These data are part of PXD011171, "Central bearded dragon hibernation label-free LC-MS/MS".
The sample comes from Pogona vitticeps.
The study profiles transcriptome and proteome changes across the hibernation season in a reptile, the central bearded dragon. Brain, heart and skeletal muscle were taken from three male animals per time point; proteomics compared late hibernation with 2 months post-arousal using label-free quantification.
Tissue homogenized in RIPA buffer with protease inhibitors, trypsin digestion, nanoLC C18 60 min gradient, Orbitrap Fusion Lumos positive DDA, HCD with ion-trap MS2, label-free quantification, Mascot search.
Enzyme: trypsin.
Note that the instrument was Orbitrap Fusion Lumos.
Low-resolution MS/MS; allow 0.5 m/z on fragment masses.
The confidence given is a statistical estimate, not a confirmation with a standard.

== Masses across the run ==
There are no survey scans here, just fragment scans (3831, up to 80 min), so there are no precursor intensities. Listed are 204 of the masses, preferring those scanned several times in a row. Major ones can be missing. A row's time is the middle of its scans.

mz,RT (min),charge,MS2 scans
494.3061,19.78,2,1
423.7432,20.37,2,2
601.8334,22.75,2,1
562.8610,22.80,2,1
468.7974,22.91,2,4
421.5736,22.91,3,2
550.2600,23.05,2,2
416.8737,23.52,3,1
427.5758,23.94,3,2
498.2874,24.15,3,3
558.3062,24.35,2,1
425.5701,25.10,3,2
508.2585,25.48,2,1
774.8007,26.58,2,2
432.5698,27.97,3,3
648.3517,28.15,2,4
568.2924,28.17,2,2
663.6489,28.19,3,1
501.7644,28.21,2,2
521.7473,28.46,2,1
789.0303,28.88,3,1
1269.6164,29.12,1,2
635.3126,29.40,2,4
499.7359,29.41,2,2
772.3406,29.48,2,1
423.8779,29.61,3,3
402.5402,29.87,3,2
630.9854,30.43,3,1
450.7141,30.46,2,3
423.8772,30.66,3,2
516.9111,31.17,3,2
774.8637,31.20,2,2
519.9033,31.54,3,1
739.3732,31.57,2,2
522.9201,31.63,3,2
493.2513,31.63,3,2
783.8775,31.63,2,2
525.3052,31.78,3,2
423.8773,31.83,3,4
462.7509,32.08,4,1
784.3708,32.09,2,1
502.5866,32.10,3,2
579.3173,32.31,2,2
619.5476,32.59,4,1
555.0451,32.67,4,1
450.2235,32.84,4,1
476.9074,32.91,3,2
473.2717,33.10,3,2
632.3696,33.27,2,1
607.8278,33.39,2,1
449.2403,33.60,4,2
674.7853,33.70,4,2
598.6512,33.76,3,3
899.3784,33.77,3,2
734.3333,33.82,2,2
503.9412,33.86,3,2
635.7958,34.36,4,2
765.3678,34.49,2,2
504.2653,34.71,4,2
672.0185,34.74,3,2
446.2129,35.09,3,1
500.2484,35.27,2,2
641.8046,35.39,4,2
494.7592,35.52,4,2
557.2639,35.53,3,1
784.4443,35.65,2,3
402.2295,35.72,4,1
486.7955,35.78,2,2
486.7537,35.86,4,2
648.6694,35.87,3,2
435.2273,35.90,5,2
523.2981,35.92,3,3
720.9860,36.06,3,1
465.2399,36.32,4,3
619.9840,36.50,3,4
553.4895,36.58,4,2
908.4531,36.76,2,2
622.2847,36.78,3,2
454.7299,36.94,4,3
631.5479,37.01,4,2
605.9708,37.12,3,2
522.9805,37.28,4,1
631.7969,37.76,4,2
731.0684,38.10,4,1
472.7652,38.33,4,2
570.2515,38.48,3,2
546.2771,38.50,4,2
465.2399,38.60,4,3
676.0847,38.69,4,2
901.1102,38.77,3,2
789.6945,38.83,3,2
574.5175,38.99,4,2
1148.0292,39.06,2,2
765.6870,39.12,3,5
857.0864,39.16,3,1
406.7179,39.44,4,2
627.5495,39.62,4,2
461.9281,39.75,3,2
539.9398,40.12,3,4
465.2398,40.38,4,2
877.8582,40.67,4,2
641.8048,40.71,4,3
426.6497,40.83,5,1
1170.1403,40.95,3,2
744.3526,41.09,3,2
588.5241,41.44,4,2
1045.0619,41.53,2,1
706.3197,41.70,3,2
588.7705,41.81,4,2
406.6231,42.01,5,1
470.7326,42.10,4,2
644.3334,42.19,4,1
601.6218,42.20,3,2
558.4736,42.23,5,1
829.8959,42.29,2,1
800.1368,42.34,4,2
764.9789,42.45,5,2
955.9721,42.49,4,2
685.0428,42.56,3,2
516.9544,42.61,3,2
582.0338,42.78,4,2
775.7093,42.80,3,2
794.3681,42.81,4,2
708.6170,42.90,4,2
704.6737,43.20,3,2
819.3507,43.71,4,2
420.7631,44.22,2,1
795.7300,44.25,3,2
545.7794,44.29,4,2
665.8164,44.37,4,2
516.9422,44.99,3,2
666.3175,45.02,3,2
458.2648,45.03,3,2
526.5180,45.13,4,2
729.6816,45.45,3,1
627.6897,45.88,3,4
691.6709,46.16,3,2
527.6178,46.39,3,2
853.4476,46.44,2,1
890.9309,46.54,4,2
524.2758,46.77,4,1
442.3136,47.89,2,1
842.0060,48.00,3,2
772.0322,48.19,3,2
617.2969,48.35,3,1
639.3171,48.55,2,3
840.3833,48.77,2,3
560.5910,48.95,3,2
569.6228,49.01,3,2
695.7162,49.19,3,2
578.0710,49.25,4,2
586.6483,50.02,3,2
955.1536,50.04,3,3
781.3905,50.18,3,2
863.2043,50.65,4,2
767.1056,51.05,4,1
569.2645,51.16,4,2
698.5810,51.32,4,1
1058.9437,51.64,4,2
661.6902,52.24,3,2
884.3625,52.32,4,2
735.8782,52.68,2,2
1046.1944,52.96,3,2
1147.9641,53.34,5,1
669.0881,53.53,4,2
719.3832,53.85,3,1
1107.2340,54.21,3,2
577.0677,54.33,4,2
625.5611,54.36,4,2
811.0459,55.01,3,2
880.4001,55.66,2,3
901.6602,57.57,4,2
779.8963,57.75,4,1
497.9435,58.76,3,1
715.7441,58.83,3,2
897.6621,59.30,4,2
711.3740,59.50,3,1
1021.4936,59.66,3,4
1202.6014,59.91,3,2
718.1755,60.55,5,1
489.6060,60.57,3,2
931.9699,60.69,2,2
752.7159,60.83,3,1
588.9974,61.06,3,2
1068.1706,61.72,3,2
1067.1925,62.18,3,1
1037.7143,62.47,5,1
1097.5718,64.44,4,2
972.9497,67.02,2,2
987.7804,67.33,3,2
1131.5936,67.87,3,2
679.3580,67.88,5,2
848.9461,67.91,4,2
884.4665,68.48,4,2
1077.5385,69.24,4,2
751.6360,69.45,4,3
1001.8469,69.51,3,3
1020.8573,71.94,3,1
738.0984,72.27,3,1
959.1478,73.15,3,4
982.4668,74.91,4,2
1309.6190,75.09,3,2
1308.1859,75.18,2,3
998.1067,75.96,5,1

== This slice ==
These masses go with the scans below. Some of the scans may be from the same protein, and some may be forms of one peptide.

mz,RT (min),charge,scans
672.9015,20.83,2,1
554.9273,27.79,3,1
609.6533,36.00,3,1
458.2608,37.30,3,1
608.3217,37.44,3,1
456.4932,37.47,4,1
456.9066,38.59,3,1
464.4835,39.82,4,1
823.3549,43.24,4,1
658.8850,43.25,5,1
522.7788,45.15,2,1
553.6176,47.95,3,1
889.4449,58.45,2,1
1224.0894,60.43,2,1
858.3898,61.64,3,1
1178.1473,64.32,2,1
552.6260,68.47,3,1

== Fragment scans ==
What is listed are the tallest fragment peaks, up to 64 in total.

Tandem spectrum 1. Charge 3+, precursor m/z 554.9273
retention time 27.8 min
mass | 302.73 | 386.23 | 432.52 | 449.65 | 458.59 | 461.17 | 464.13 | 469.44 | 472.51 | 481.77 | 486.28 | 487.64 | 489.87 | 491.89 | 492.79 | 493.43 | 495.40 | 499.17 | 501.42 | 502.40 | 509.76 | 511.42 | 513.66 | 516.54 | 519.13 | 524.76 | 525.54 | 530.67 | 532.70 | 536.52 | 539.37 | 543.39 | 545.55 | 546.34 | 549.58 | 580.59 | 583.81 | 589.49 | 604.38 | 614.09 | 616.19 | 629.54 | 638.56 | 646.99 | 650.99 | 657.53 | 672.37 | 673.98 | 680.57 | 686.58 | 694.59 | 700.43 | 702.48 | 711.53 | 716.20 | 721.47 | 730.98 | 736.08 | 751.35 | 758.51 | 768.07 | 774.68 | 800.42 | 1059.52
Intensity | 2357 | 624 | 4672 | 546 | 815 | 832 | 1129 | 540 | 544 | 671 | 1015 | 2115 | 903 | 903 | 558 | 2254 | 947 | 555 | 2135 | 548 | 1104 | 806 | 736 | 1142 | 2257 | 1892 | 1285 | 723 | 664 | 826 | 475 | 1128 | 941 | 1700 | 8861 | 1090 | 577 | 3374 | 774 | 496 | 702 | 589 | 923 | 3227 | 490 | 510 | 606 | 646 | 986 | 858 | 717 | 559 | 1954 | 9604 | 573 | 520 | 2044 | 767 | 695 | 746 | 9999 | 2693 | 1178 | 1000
Peak assignments:
604.38  y_5
302.73  y_5 2+
432.52  y_8 2+
489.87  y_9 2+
589.49  y_11 2+
646.99  y_12 2+
711.53  y_13 2+
768.07  y_14 2+
486.28  b_4
800.42  b_7
1059.52  b_10
702.48  y_13-H2O 2+ or y_6-NH3
ID: KLEDQADSGDGERSR [99%]
From: KN motif and ankyrin repeat domain-containing protein 2 (KANK2, A0ABM5FQM9)

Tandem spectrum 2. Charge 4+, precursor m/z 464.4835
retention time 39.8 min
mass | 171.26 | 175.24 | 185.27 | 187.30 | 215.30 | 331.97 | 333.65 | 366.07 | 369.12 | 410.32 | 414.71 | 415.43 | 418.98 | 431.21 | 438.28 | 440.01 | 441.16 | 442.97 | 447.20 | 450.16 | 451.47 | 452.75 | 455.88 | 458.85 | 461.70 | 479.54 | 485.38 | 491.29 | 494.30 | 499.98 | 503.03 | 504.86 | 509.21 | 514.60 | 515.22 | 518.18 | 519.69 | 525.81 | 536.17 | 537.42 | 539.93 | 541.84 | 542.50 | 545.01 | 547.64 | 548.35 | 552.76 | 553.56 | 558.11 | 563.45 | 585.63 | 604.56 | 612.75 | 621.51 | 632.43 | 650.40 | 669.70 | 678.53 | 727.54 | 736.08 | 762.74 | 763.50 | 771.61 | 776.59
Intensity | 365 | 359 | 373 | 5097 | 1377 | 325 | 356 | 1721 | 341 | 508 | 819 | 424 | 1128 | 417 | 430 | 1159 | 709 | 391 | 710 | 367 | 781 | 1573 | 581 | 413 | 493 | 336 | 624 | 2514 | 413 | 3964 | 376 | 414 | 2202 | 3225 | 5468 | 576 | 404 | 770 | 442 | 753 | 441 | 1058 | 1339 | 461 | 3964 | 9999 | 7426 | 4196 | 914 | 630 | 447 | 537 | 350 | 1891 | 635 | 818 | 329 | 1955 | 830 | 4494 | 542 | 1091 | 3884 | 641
Peak assignments:
175.24  y_1
440.01  y_7 2+
552.76  y_9 2+
621.51  y_10 2+
414.71  y_10 3+
678.53  y_11 2+
452.75  y_11 3+
736.08  y_12 2+
491.29  y_12 3+
771.61  y_13 2+
514.60  y_13 3+
547.64  y_14 3+
215.30  b_2
187.30  a_2
ID: TLVADNHPESERISMR [99%]
From: Spectrin beta chain (SPTBN1, A0ABM5FDW6)

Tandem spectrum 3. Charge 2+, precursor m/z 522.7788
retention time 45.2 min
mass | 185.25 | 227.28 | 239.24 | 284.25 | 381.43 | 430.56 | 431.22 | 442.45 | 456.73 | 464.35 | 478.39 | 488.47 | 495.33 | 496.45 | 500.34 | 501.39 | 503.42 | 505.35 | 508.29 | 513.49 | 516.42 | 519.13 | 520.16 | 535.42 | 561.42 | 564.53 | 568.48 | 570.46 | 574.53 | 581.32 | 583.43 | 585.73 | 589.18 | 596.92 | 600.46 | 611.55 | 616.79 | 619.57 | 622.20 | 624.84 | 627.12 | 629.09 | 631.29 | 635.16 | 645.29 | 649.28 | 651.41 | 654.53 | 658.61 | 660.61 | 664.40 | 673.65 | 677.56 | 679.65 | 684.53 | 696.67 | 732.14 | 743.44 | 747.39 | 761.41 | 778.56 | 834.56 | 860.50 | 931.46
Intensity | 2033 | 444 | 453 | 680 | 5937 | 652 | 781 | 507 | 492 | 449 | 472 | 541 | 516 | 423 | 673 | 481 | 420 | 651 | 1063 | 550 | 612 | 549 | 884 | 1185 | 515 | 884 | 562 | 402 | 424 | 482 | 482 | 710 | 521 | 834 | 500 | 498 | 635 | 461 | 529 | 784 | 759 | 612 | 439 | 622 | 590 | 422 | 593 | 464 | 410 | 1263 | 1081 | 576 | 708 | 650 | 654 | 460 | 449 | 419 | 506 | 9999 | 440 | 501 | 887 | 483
Peak assignments:
464.35  y_4
535.42  y_5
664.40  y_6
761.41  y_7
860.50  y_8
931.46  y_9
185.25  b_2
284.25  b_3
581.32  b_6
743.44  y_7-H2O
381.43  y_7 2+ or b_4
ID: LAVPEAAMSR [99%]
From: Alpha-2-macroglobulin-like (LOC110091340, A0ABM5FGL5)

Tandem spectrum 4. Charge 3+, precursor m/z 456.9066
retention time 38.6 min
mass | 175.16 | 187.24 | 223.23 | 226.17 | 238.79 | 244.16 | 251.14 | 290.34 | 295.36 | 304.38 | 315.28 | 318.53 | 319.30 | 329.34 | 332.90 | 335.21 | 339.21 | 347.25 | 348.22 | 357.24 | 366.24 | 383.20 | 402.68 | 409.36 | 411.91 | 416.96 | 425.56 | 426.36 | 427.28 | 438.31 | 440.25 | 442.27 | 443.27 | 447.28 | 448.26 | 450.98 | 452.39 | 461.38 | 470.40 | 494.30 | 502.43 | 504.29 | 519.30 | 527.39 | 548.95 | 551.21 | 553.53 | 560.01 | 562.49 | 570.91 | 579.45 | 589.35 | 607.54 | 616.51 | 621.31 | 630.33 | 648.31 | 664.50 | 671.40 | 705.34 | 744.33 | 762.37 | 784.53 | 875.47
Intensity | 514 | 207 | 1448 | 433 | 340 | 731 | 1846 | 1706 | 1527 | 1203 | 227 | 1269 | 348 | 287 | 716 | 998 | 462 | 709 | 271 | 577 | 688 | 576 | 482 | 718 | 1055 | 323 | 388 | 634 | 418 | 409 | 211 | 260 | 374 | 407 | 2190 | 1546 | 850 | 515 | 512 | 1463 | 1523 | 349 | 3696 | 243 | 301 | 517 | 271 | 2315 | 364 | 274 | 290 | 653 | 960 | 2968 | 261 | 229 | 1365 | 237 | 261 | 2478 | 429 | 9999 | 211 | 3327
Peak assignments:
175.16  y_1
335.21  y_2
448.26  y_3
519.30  y_4
648.31  y_5
705.34  y_6
762.37  y_7
875.47  y_8
438.31  y_8 2+
502.43  y_9 2+
560.01  y_10 2+
616.51  y_11 2+
251.14  b_2
366.24  b_3
494.30  b_4
304.38  b_5 2+
664.50  b_6
332.90  b_6 2+
461.38  b_9 2+
630.33  y_5-H2O
452.39  b_9-H2O 2+
223.23  a_2
607.54  y_11-H2O 2+ or b_5
450.98  p-H2O 3+
ID: HLDKLGGEALC[Carbamidomethyl]R [99%]
From: Hemoglobin subunit alpha-D-like (LOC140702511, A0ABM5EZL1) (or a close relative)

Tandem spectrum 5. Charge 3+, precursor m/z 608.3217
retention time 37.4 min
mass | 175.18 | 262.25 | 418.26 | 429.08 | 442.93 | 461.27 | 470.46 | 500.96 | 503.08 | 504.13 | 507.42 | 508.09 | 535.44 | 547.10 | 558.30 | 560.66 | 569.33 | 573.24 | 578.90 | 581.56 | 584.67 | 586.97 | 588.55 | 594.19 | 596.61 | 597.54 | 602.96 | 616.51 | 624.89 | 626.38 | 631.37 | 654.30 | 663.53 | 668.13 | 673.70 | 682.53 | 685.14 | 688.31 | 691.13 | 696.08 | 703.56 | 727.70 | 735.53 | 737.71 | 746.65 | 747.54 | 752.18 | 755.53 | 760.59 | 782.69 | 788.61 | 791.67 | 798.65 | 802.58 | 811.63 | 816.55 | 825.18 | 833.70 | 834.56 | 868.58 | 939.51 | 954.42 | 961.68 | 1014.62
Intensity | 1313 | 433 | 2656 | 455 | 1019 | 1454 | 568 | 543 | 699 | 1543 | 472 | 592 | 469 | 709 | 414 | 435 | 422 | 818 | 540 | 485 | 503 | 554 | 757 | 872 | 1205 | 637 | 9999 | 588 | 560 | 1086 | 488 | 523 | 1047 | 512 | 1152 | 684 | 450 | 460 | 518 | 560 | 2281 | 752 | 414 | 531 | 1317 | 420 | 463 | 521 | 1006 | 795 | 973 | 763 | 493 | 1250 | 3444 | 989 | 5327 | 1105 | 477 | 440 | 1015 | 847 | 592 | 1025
Peak assignments:
175.18  y_1
616.51  y_5
703.56  y_6
802.58  y_7
939.51  y_8
470.46  y_8 2+
626.38  y_10 2+
418.26  y_10 3+
691.13  y_11 2+
755.53  y_12 2+
504.13  y_12 3+
442.93  b_7 2+
760.59  b_13 2+
825.18  b_14 2+
746.65  y_12-H2O 2+
461.27  y_11 3+ or y_8-H2O 2+
ID: ALEEERRHVSAQLER [99%]
From: Catenin delta-1 isoform X1 (CTNND1, A0A6J0TII9)

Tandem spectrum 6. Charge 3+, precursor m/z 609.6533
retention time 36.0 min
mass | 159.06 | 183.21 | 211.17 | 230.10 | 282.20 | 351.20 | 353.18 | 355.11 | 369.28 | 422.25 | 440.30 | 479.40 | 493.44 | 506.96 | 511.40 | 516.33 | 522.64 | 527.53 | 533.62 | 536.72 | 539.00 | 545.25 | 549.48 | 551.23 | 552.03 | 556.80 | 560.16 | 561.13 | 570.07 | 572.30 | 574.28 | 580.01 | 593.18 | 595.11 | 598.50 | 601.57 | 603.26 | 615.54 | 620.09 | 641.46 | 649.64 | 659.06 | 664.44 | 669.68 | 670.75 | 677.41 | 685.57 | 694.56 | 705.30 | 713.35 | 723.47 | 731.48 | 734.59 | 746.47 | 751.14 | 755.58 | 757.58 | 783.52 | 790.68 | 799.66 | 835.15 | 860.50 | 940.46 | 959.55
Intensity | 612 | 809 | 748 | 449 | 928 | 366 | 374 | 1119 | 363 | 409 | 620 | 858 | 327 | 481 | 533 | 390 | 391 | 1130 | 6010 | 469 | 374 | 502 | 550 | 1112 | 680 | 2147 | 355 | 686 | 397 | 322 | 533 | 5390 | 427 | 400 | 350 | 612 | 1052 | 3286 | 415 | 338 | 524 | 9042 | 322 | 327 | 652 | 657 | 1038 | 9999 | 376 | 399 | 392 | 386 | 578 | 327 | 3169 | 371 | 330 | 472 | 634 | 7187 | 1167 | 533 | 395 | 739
Peak assignments:
860.50  y_9
479.40  y_10 2+
580.01  y_13 2+
615.54  y_14 2+
659.06  y_15 2+
694.56  y_16 2+
751.14  y_17 2+
799.66  y_18 2+
533.62  y_18 3+
835.15  y_19 2+
159.06  b_2
230.10  b_3
440.30  b_5
511.40  b_6
783.52  b_10
685.57  y_16-H2O 2+
422.25  b_5-H2O
527.53  y_18-H2O 3+ or b_13 2+
551.23  y_12 2+ or y_19-H2O 3+
ID: SAAPLASAGGSPSAGGGRVTR [99%]
From: Protein-serine/threonine kinase (PDK4, A0A6J0SWQ8)

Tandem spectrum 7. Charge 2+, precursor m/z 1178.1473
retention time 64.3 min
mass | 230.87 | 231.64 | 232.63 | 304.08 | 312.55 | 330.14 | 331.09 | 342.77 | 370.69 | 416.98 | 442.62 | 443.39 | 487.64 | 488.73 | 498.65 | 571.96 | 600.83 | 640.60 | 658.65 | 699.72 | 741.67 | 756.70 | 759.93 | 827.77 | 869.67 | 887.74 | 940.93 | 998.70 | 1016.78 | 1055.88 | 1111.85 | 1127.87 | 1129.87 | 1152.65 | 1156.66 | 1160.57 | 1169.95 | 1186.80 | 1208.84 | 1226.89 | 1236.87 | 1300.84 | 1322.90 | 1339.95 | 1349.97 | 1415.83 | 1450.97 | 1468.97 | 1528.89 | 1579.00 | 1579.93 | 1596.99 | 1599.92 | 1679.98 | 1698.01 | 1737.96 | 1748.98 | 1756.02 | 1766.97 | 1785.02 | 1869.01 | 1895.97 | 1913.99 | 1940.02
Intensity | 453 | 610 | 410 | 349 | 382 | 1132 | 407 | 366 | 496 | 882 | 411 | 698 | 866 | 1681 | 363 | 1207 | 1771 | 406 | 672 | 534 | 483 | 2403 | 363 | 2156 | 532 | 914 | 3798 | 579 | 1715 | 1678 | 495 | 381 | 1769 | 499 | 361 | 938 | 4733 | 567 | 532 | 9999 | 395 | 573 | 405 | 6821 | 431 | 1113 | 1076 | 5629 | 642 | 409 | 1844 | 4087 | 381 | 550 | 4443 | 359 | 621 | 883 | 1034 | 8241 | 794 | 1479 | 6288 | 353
Peak assignments:
487.64  y_4
600.83  y_5
699.72  y_6
756.70  y_7
827.77  y_8
940.93  y_9
1055.88  y_10
1169.95  y_11
1226.89  y_12
1339.95  y_13
1468.97  y_14
1596.99  y_15
1698.01  y_16
1785.02  y_17
1913.99  y_18
1127.87  y_21 2+
442.62  b_4
658.65  b_6
887.74  b_8
1016.78  b_9
1129.87  b_10
1186.80  b_11
1300.84  b_12
1415.83  b_13
1528.89  b_14
1599.92  b_15
1756.02  b_17
1208.84  y_12-H2O
1322.90  y_13-NH3
1450.97  y_14-H2O
1579.00  y_15-H2O
1579.93  y_15-NH3
1679.98  y_16-H2O
312.55  b_3-NH3
640.60  b_6-H2O
741.67  b_7-H2O
869.67  b_8-H2O
998.70  b_9-H2O
1111.85  b_10-H2O
1737.96  b_17-H2O
ID: TKVIESTQELGNDLAGVIALQR [98%]
From: Spectrin beta chain (SPTBN1, A0ABM5FDW6)

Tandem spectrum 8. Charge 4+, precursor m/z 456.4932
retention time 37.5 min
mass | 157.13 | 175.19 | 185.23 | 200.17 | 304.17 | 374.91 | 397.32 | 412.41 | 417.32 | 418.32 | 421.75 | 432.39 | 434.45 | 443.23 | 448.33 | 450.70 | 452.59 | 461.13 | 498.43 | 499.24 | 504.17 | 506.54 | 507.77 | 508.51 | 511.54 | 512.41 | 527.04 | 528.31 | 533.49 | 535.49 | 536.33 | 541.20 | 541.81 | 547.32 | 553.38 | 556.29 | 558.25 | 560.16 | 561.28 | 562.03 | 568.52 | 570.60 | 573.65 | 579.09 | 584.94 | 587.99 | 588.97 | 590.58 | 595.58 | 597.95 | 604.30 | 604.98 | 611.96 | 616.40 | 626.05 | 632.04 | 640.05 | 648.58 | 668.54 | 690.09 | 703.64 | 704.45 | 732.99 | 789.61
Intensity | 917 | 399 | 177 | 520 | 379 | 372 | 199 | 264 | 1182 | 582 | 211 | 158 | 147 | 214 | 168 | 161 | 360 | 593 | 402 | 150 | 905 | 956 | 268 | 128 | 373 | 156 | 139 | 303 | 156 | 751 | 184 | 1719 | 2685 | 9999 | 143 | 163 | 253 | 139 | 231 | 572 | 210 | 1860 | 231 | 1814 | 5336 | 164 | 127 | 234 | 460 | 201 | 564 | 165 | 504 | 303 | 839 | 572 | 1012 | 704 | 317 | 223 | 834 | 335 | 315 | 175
Same neutral mass as scan 5, in a different charge state and at about the same time. Shared peaks include that scan's y_1, y_5 and y_12 3+.
Peak assignments:
175.19  y_1
304.17  y_2
417.32  y_3
616.40  y_5
504.17  y_12 3+
547.32  y_13 3+
584.94  y_14 3+
443.23  b_4
511.54  b_8 2+
640.05  b_11 2+
528.31  y_4-NH3
541.20  y_13-H2O 3+
157.13  a_2 or y_1-H2O
703.64  y_6 or b_12 2+
ID: ALEEERRHVSAQLER [99%]
From: Catenin delta-1 isoform X1 (CTNND1, A0A6J0TII9)

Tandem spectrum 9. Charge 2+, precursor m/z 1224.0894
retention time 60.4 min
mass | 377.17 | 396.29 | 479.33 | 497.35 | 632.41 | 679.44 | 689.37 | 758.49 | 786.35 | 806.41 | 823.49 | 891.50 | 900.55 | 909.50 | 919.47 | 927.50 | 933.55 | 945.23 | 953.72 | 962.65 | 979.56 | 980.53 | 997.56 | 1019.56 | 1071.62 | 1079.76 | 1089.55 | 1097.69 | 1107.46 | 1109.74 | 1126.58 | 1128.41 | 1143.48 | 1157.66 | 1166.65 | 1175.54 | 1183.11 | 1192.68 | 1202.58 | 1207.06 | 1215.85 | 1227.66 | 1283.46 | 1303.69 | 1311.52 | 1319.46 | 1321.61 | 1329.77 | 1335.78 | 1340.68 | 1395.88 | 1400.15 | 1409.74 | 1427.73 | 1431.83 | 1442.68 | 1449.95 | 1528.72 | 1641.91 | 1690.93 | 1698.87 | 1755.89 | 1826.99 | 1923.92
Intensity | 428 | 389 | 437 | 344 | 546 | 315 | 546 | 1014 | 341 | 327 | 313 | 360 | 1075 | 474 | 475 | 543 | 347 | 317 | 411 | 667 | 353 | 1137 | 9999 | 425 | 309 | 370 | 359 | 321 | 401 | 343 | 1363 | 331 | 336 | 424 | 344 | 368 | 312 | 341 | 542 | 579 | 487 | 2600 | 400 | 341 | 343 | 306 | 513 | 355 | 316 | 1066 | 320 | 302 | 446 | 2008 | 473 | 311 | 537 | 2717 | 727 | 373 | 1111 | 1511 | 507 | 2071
Peak assignments:
632.41  y_6
689.37  y_7
900.55  y_9
997.56  y_10
1126.58  y_11
1227.66  y_12
1340.68  y_13
1427.73  y_14
1528.72  y_15
1641.91  y_16
1698.87  y_17
1755.89  y_18
1826.99  y_19
1923.92  y_20
962.65  y_20 2+
806.41  b_8
919.47  b_9
1107.46  b_11
1321.61  b_13
786.35  y_8-NH3
979.56  y_10-H2O
980.53  y_10-NH3
1409.74  y_14-H2O
377.17  b_3-H2O
1089.55  b_11-H2O
1202.58  b_12-H2O
1303.69  b_13-H2O
891.50  a_9
ID: FSC[Carbamidomethyl]EPAGGLTSLTEPPNGPGFGVR [99%]
From: NADH dehydrogenase [ubiquinone] flavoprotein 2, mitochondrial (NDUFV2, A0A6J0TPX2)

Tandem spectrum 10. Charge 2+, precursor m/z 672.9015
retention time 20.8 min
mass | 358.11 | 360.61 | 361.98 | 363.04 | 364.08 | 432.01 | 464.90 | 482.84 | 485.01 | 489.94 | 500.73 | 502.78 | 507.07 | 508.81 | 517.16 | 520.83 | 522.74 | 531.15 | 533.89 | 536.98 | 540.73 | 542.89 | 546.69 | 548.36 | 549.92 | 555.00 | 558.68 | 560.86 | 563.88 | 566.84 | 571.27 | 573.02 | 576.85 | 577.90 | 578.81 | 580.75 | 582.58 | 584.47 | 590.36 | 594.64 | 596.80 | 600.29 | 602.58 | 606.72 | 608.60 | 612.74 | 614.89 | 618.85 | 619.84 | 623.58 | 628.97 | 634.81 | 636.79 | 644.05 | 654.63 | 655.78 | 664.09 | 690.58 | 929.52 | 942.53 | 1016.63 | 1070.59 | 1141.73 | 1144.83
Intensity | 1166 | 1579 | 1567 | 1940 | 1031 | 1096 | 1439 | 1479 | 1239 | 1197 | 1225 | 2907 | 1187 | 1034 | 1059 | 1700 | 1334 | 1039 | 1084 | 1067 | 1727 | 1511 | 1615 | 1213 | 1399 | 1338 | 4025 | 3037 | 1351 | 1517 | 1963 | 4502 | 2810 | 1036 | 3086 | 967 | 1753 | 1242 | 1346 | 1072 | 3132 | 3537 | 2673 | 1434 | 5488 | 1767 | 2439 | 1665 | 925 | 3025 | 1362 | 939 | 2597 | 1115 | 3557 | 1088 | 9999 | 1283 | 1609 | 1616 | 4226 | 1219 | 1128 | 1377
Peak assignments: no ion series assigned
ID: no confident match

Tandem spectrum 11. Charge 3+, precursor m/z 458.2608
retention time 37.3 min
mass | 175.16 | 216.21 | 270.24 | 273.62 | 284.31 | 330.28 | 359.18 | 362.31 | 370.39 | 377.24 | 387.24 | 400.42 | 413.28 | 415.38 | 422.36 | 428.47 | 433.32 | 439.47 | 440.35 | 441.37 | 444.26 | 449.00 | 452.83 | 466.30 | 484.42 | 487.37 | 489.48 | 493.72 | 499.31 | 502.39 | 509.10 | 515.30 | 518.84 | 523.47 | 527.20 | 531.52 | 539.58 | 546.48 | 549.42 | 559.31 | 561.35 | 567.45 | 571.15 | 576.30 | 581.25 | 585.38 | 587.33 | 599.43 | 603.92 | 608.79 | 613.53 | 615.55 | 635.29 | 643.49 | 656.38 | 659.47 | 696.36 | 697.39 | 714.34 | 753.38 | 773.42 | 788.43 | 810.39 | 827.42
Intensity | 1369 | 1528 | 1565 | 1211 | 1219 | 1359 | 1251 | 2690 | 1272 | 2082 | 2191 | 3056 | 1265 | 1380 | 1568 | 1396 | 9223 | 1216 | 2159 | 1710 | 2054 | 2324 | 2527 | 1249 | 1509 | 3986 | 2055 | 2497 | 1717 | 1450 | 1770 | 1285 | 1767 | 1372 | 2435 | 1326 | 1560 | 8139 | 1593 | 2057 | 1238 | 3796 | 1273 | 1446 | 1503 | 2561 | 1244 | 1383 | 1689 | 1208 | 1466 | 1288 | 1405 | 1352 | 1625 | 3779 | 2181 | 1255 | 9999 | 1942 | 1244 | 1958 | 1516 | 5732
Peak assignments:
362.31  y_3
433.32  y_4
546.48  y_5
659.47  y_6
330.28  y_6 2+
788.43  y_7
387.24  b_3
585.38  b_5
714.34  b_6
827.42  b_7
466.30  b_4-H2O
696.36  b_6-H2O
697.39  b_6-H2O 13C
ID: KEEPTELLASKK [99%]
From: KN motif and ankyrin repeat domain-containing protein 2 (KANK2, A0ABM5FQM9)

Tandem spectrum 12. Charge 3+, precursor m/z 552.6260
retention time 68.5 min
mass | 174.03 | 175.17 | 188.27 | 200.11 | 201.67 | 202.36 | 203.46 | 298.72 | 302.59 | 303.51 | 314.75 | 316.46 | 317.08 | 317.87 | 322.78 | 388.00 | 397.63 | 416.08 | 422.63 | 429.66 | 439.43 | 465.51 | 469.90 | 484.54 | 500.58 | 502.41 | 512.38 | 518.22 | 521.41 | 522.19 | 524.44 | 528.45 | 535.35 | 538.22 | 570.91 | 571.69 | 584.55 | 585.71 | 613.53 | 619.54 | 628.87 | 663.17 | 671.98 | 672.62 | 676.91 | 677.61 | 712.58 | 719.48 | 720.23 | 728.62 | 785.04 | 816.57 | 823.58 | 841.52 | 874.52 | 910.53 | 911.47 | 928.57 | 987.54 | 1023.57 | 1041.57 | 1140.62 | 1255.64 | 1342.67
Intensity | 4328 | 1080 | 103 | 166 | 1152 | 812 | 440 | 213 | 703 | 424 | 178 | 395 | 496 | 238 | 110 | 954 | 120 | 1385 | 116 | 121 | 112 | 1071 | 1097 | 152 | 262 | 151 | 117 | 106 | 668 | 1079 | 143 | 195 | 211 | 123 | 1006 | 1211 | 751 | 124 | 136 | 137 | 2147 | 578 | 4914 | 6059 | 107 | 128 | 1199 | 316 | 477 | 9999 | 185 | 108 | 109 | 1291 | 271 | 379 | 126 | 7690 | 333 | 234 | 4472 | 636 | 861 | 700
Peak assignments:
584.55  y_4
712.58  y_5
841.52  y_6
928.57  y_7
1041.57  y_8
521.41  y_8 2+
1140.62  y_9
570.91  y_9 2+
1255.64  y_10
1342.67  y_11
671.98  y_11 2+
910.53  y_7-H2O
1023.57  y_8-H2O
719.48  y_12-H2O 2+
728.62  y_12 2+ or b_7
585.71  y_4 13C
911.47  y_7-H2O 13C
ID: SLISDVISEKDFFR [99%]
From: Alpha-2-macroglobulin-like (LOC110091340, A0ABM5FGL5)

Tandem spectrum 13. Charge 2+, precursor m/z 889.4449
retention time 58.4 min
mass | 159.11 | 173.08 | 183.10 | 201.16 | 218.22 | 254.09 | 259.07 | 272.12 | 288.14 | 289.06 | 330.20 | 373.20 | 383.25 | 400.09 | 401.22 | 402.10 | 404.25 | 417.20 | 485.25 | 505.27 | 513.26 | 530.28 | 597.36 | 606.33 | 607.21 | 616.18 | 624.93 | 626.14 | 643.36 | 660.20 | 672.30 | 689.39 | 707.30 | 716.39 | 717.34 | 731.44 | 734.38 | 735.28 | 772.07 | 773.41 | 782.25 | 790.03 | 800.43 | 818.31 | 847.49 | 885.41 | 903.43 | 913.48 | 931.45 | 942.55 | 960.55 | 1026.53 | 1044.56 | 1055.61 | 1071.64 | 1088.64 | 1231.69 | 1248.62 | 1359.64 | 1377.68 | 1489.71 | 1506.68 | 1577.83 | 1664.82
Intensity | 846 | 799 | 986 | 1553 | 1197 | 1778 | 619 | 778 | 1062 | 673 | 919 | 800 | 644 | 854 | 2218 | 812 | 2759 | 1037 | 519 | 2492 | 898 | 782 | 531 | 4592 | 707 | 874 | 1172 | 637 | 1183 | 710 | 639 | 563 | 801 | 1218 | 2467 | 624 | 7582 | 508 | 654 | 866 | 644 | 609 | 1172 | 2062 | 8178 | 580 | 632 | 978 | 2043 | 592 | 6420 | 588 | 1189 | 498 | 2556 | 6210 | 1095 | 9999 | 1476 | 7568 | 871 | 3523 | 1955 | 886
Peak assignments:
218.22  y_2
404.25  y_3
505.27  y_4
606.33  y_5
734.38  y_6
847.49  y_7
960.55  y_8
1088.64  y_9
1248.62  y_10
624.93  y_10 2+
1377.68  y_11
689.39  y_11 2+
1506.68  y_12
1577.83  y_13
1664.82  y_14
201.16  b_2
272.12  b_3
401.22  b_4
530.28  b_5
818.31  b_7
931.45  b_8
1044.56  b_9
716.39  y_6-H2O
717.34  y_6-NH3
942.55  y_8-H2O
1071.64  y_9-NH3
1231.69  y_10-NH3
1359.64  y_11-H2O
1489.71  y_12-NH3
183.10  b_2-H2O
254.09  b_3-H2O
383.25  b_4-H2O
513.26  b_5-NH3
672.30  b_6-H2O
800.43  b_7-H2O
913.48  b_8-H2O
1026.53  b_9-H2O
173.08  a_2
373.20  a_4
903.43  a_8
159.11  immonium W
402.10  b_4 13C
607.21  y_5 13C
735.28  y_6 13C
ID: LSAEEC[Carbamidomethyl]QLIQTTWAK [99%]
From: Hemoglobin subunit alpha-D-like (LOC140702511, A0ABM5EZL1) (or a close relative)

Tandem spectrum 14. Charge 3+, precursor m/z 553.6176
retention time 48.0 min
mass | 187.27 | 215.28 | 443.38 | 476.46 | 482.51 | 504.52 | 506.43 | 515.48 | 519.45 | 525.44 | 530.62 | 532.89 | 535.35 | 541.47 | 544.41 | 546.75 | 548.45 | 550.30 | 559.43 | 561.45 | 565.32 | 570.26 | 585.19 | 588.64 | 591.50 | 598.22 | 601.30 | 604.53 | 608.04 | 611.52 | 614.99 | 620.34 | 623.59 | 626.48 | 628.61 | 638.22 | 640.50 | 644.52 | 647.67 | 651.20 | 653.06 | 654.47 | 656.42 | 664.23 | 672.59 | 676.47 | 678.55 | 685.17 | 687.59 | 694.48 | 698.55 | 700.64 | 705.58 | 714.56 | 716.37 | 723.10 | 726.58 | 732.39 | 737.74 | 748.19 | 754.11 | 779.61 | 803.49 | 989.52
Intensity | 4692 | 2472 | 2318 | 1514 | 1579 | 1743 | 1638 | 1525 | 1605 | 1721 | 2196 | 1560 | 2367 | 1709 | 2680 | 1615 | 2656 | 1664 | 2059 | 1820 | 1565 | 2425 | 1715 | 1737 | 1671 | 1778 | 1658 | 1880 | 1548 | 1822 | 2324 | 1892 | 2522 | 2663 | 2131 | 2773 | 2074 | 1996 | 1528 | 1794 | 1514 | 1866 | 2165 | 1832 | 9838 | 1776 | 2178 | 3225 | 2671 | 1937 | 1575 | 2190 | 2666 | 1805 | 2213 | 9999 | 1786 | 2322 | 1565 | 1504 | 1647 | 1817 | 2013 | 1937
Peak assignments:
732.39  y_6
803.49  y_7
989.52  y_8
559.43  y_9 2+
672.59  y_11 2+
723.10  y_12 2+
779.61  y_13 2+
215.28  b_2
187.27  a_2
ID: TLTPEQWAKEQEAK [99%]
From: BolA-like protein 2 (BOLA2B, A0A6J0U1K8)

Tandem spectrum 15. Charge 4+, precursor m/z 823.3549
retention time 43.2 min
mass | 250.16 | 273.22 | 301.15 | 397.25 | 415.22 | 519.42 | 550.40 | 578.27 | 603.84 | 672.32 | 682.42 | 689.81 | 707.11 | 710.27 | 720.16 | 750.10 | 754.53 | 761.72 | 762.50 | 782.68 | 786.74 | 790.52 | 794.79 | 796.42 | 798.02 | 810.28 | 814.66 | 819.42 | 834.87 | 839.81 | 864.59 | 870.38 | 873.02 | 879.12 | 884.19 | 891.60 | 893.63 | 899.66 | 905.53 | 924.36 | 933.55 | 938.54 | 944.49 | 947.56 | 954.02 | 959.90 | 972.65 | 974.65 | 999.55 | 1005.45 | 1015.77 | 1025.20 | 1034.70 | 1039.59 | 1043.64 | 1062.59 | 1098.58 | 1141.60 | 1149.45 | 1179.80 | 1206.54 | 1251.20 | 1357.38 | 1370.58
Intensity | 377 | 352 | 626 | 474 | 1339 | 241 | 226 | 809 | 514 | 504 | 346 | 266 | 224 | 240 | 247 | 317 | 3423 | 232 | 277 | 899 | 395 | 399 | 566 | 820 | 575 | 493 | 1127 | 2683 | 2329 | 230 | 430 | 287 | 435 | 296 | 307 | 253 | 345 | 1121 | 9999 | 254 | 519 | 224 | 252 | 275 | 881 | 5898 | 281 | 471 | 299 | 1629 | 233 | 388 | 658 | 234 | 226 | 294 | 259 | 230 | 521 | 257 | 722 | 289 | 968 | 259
Peak assignments:
519.42  y_5
682.42  y_6
796.42  y_7
933.55  y_8
672.32  y_12 2+
782.68  y_14 2+
839.81  y_15 2+
1251.20  y_22 2+
1357.38  y_24 2+
905.53  y_24 3+
959.90  y_25 3+
1005.45  y_26 3+
415.22  b_3
578.27  b_4
974.65  b_16 2+
397.25  b_3-H2O
250.16  a_2
819.42  a_7
ID: NYHYPDGYGRPYEDGYHGSEHNYGSLSR [99%]
From: Catenin delta-1 isoform X1 (CTNND1, A0A6J0TII9)

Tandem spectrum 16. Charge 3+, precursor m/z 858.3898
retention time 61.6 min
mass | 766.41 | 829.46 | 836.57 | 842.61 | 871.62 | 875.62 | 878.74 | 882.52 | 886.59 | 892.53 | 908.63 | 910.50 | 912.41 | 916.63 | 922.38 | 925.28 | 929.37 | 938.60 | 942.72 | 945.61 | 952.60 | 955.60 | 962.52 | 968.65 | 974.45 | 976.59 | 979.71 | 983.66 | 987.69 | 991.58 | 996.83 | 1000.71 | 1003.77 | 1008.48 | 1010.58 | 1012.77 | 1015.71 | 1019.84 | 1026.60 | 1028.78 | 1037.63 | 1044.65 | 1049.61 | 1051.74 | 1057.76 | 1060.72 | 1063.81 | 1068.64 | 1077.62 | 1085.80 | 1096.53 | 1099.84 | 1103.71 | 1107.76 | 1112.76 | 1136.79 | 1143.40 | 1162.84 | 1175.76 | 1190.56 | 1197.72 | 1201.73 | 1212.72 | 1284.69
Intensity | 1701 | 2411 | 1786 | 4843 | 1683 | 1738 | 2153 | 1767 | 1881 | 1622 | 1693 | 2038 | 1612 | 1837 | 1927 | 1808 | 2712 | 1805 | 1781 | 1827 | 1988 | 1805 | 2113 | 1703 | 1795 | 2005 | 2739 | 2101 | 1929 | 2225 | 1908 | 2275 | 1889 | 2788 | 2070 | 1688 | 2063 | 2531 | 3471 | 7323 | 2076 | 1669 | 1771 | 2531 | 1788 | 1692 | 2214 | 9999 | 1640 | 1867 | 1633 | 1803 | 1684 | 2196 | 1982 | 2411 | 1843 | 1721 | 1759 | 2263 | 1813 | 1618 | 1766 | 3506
Peak assignments:
842.61  y_7
1068.64  y_9
1197.72  y_10
1284.69  y_11
952.60  y_16 2+
912.41  b_8
1190.56  b_10
ID: MYGGNM[Oxidation]LEDYVSEPEPQLETVR [45%]; alternatively M[Oxidation]YGGNMLEDYVSEPEPQLETVR [45%]
Positional isomers that this scan does not fully resolve.
From: Alpha-2-macroglobulin-like (LOC110091340, A0ABM5FGL5)

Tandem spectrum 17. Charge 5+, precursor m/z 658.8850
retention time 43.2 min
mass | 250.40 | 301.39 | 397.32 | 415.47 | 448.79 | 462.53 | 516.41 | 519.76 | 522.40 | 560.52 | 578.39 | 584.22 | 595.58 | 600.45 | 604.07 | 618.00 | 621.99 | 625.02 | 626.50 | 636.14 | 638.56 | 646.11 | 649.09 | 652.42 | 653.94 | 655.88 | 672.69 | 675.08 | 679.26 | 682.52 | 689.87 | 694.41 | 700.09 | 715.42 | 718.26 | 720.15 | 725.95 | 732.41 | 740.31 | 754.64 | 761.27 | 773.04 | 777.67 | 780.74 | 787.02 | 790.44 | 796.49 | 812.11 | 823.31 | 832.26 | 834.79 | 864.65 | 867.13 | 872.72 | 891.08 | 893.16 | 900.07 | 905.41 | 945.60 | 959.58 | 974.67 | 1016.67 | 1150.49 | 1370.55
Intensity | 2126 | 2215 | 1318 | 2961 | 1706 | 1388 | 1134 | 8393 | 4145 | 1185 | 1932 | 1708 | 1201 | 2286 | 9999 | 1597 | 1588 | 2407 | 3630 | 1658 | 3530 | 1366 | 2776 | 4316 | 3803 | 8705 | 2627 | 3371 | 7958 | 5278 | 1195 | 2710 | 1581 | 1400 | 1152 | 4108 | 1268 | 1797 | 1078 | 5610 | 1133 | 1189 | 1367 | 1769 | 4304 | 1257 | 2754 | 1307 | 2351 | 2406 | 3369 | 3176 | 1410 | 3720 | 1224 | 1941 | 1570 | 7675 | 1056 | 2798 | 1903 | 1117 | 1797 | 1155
Same neutral mass as scan 15, at another charge and at about the same time. Recurring here: scan 15's b_4, b_16 2+, y_6, y_7, y_12 2+ and y_24 3+.
Peak assignments:
462.53  y_4
682.52  y_6
796.49  y_7
672.69  y_12 2+
522.40  y_14 3+
761.27  y_20 3+
834.79  y_22 3+
905.41  y_24 3+
578.39  b_4
790.44  b_6
864.65  b_14 2+
893.16  b_15 2+
974.67  b_16 2+
787.02  b_20 3+
397.32  b_3-H2O
250.40  a_2
415.47  b_3 or b_7-H2O 2+
560.52  y_15 3+ or b_4-H2O
ID: NYHYPDGYGRPYEDGYHGSEHNYGSLSR [99%]
From: Catenin delta-1 isoform X1 (CTNND1, A0A6J0TII9)

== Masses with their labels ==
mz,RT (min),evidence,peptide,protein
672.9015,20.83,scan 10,unknown,-
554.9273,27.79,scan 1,KLEDQADSGDGERSR,KANK2
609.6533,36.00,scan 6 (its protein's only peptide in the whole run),SAAPLASAGGSPSAGGGRVTR,PDK4 (rests on one peptide)
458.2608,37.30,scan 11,KEEPTELLASKK,KANK2
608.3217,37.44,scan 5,ALEEERRHVSAQLER,CTNND1
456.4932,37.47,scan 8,ALEEERRHVSAQLER,CTNND1
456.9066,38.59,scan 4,HLDKLGGEALC[Carbamidomethyl]R,Hemoglobin subunit alpha-D-like (A0ABM5EZL1) (or a close relative)
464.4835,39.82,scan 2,TLVADNHPESERISMR,SPTBN1
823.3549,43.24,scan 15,NYHYPDGYGRPYEDGYHGSEHNYGSLSR,CTNND1
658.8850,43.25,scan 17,NYHYPDGYGRPYEDGYHGSEHNYGSLSR,CTNND1
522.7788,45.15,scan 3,LAVPEAAMSR,Alpha-2-macroglobulin-like (A0ABM5FGL5)
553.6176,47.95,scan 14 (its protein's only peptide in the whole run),TLTPEQWAKEQEAK,BOLA2B (rests on one peptide)
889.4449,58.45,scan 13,LSAEEC[Carbamidomethyl]QLIQTTWAK,Hemoglobin subunit alpha-D-like (A0ABM5EZL1) (or a close relative)
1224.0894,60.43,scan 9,FSC[Carbamidomethyl]EPAGGLTSLTEPPNGPGFGVR,NDUFV2
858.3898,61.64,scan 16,MYGGNM[Oxidation]LEDYVSEPEPQLETVR (site uncertain),Alpha-2-macroglobulin-like (A0ABM5FGL5)
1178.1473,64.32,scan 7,TKVIESTQELGNDLAGVIALQR,SPTBN1
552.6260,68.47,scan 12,SLISDVISEKDFFR,Alpha-2-macroglobulin-like (A0ABM5FGL5)

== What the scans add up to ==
- Scans 1 and 11: 2 peptides of KN motif and ankyrin repeat domain-containing protein 2 (KANK2, A0ABM5FQM9). These scans cover residues 136-150 and 590-601 of its 957 residues.
- Scans 2 and 7: 2 peptides of Spectrin beta chain (SPTBN1, A0ABM5FDW6). These scans cover residues 975-996 and 1656-1671 of its 2359 residues.
- Scans 3, 12 and 16: 3 peptides of Alpha-2-macroglobulin-like (LOC110091340, A0ABM5FGL5). These scans cover residues 76-89 and 714-745 of its 1504 residues.
- Scans 4 and 13: 2 peptides of Hemoglobin subunit alpha-D-like (LOC140702511, A0ABM5EZL1). These scans cover residues 3-17 and 21-32 of its 142 residues.
- Scans 5, 8, 15 and 17: 2 peptides of Catenin delta-1 isoform X1 (CTNND1, A0A6J0TII9). These scans cover residues 29-43 and 207-234 of its 950 residues.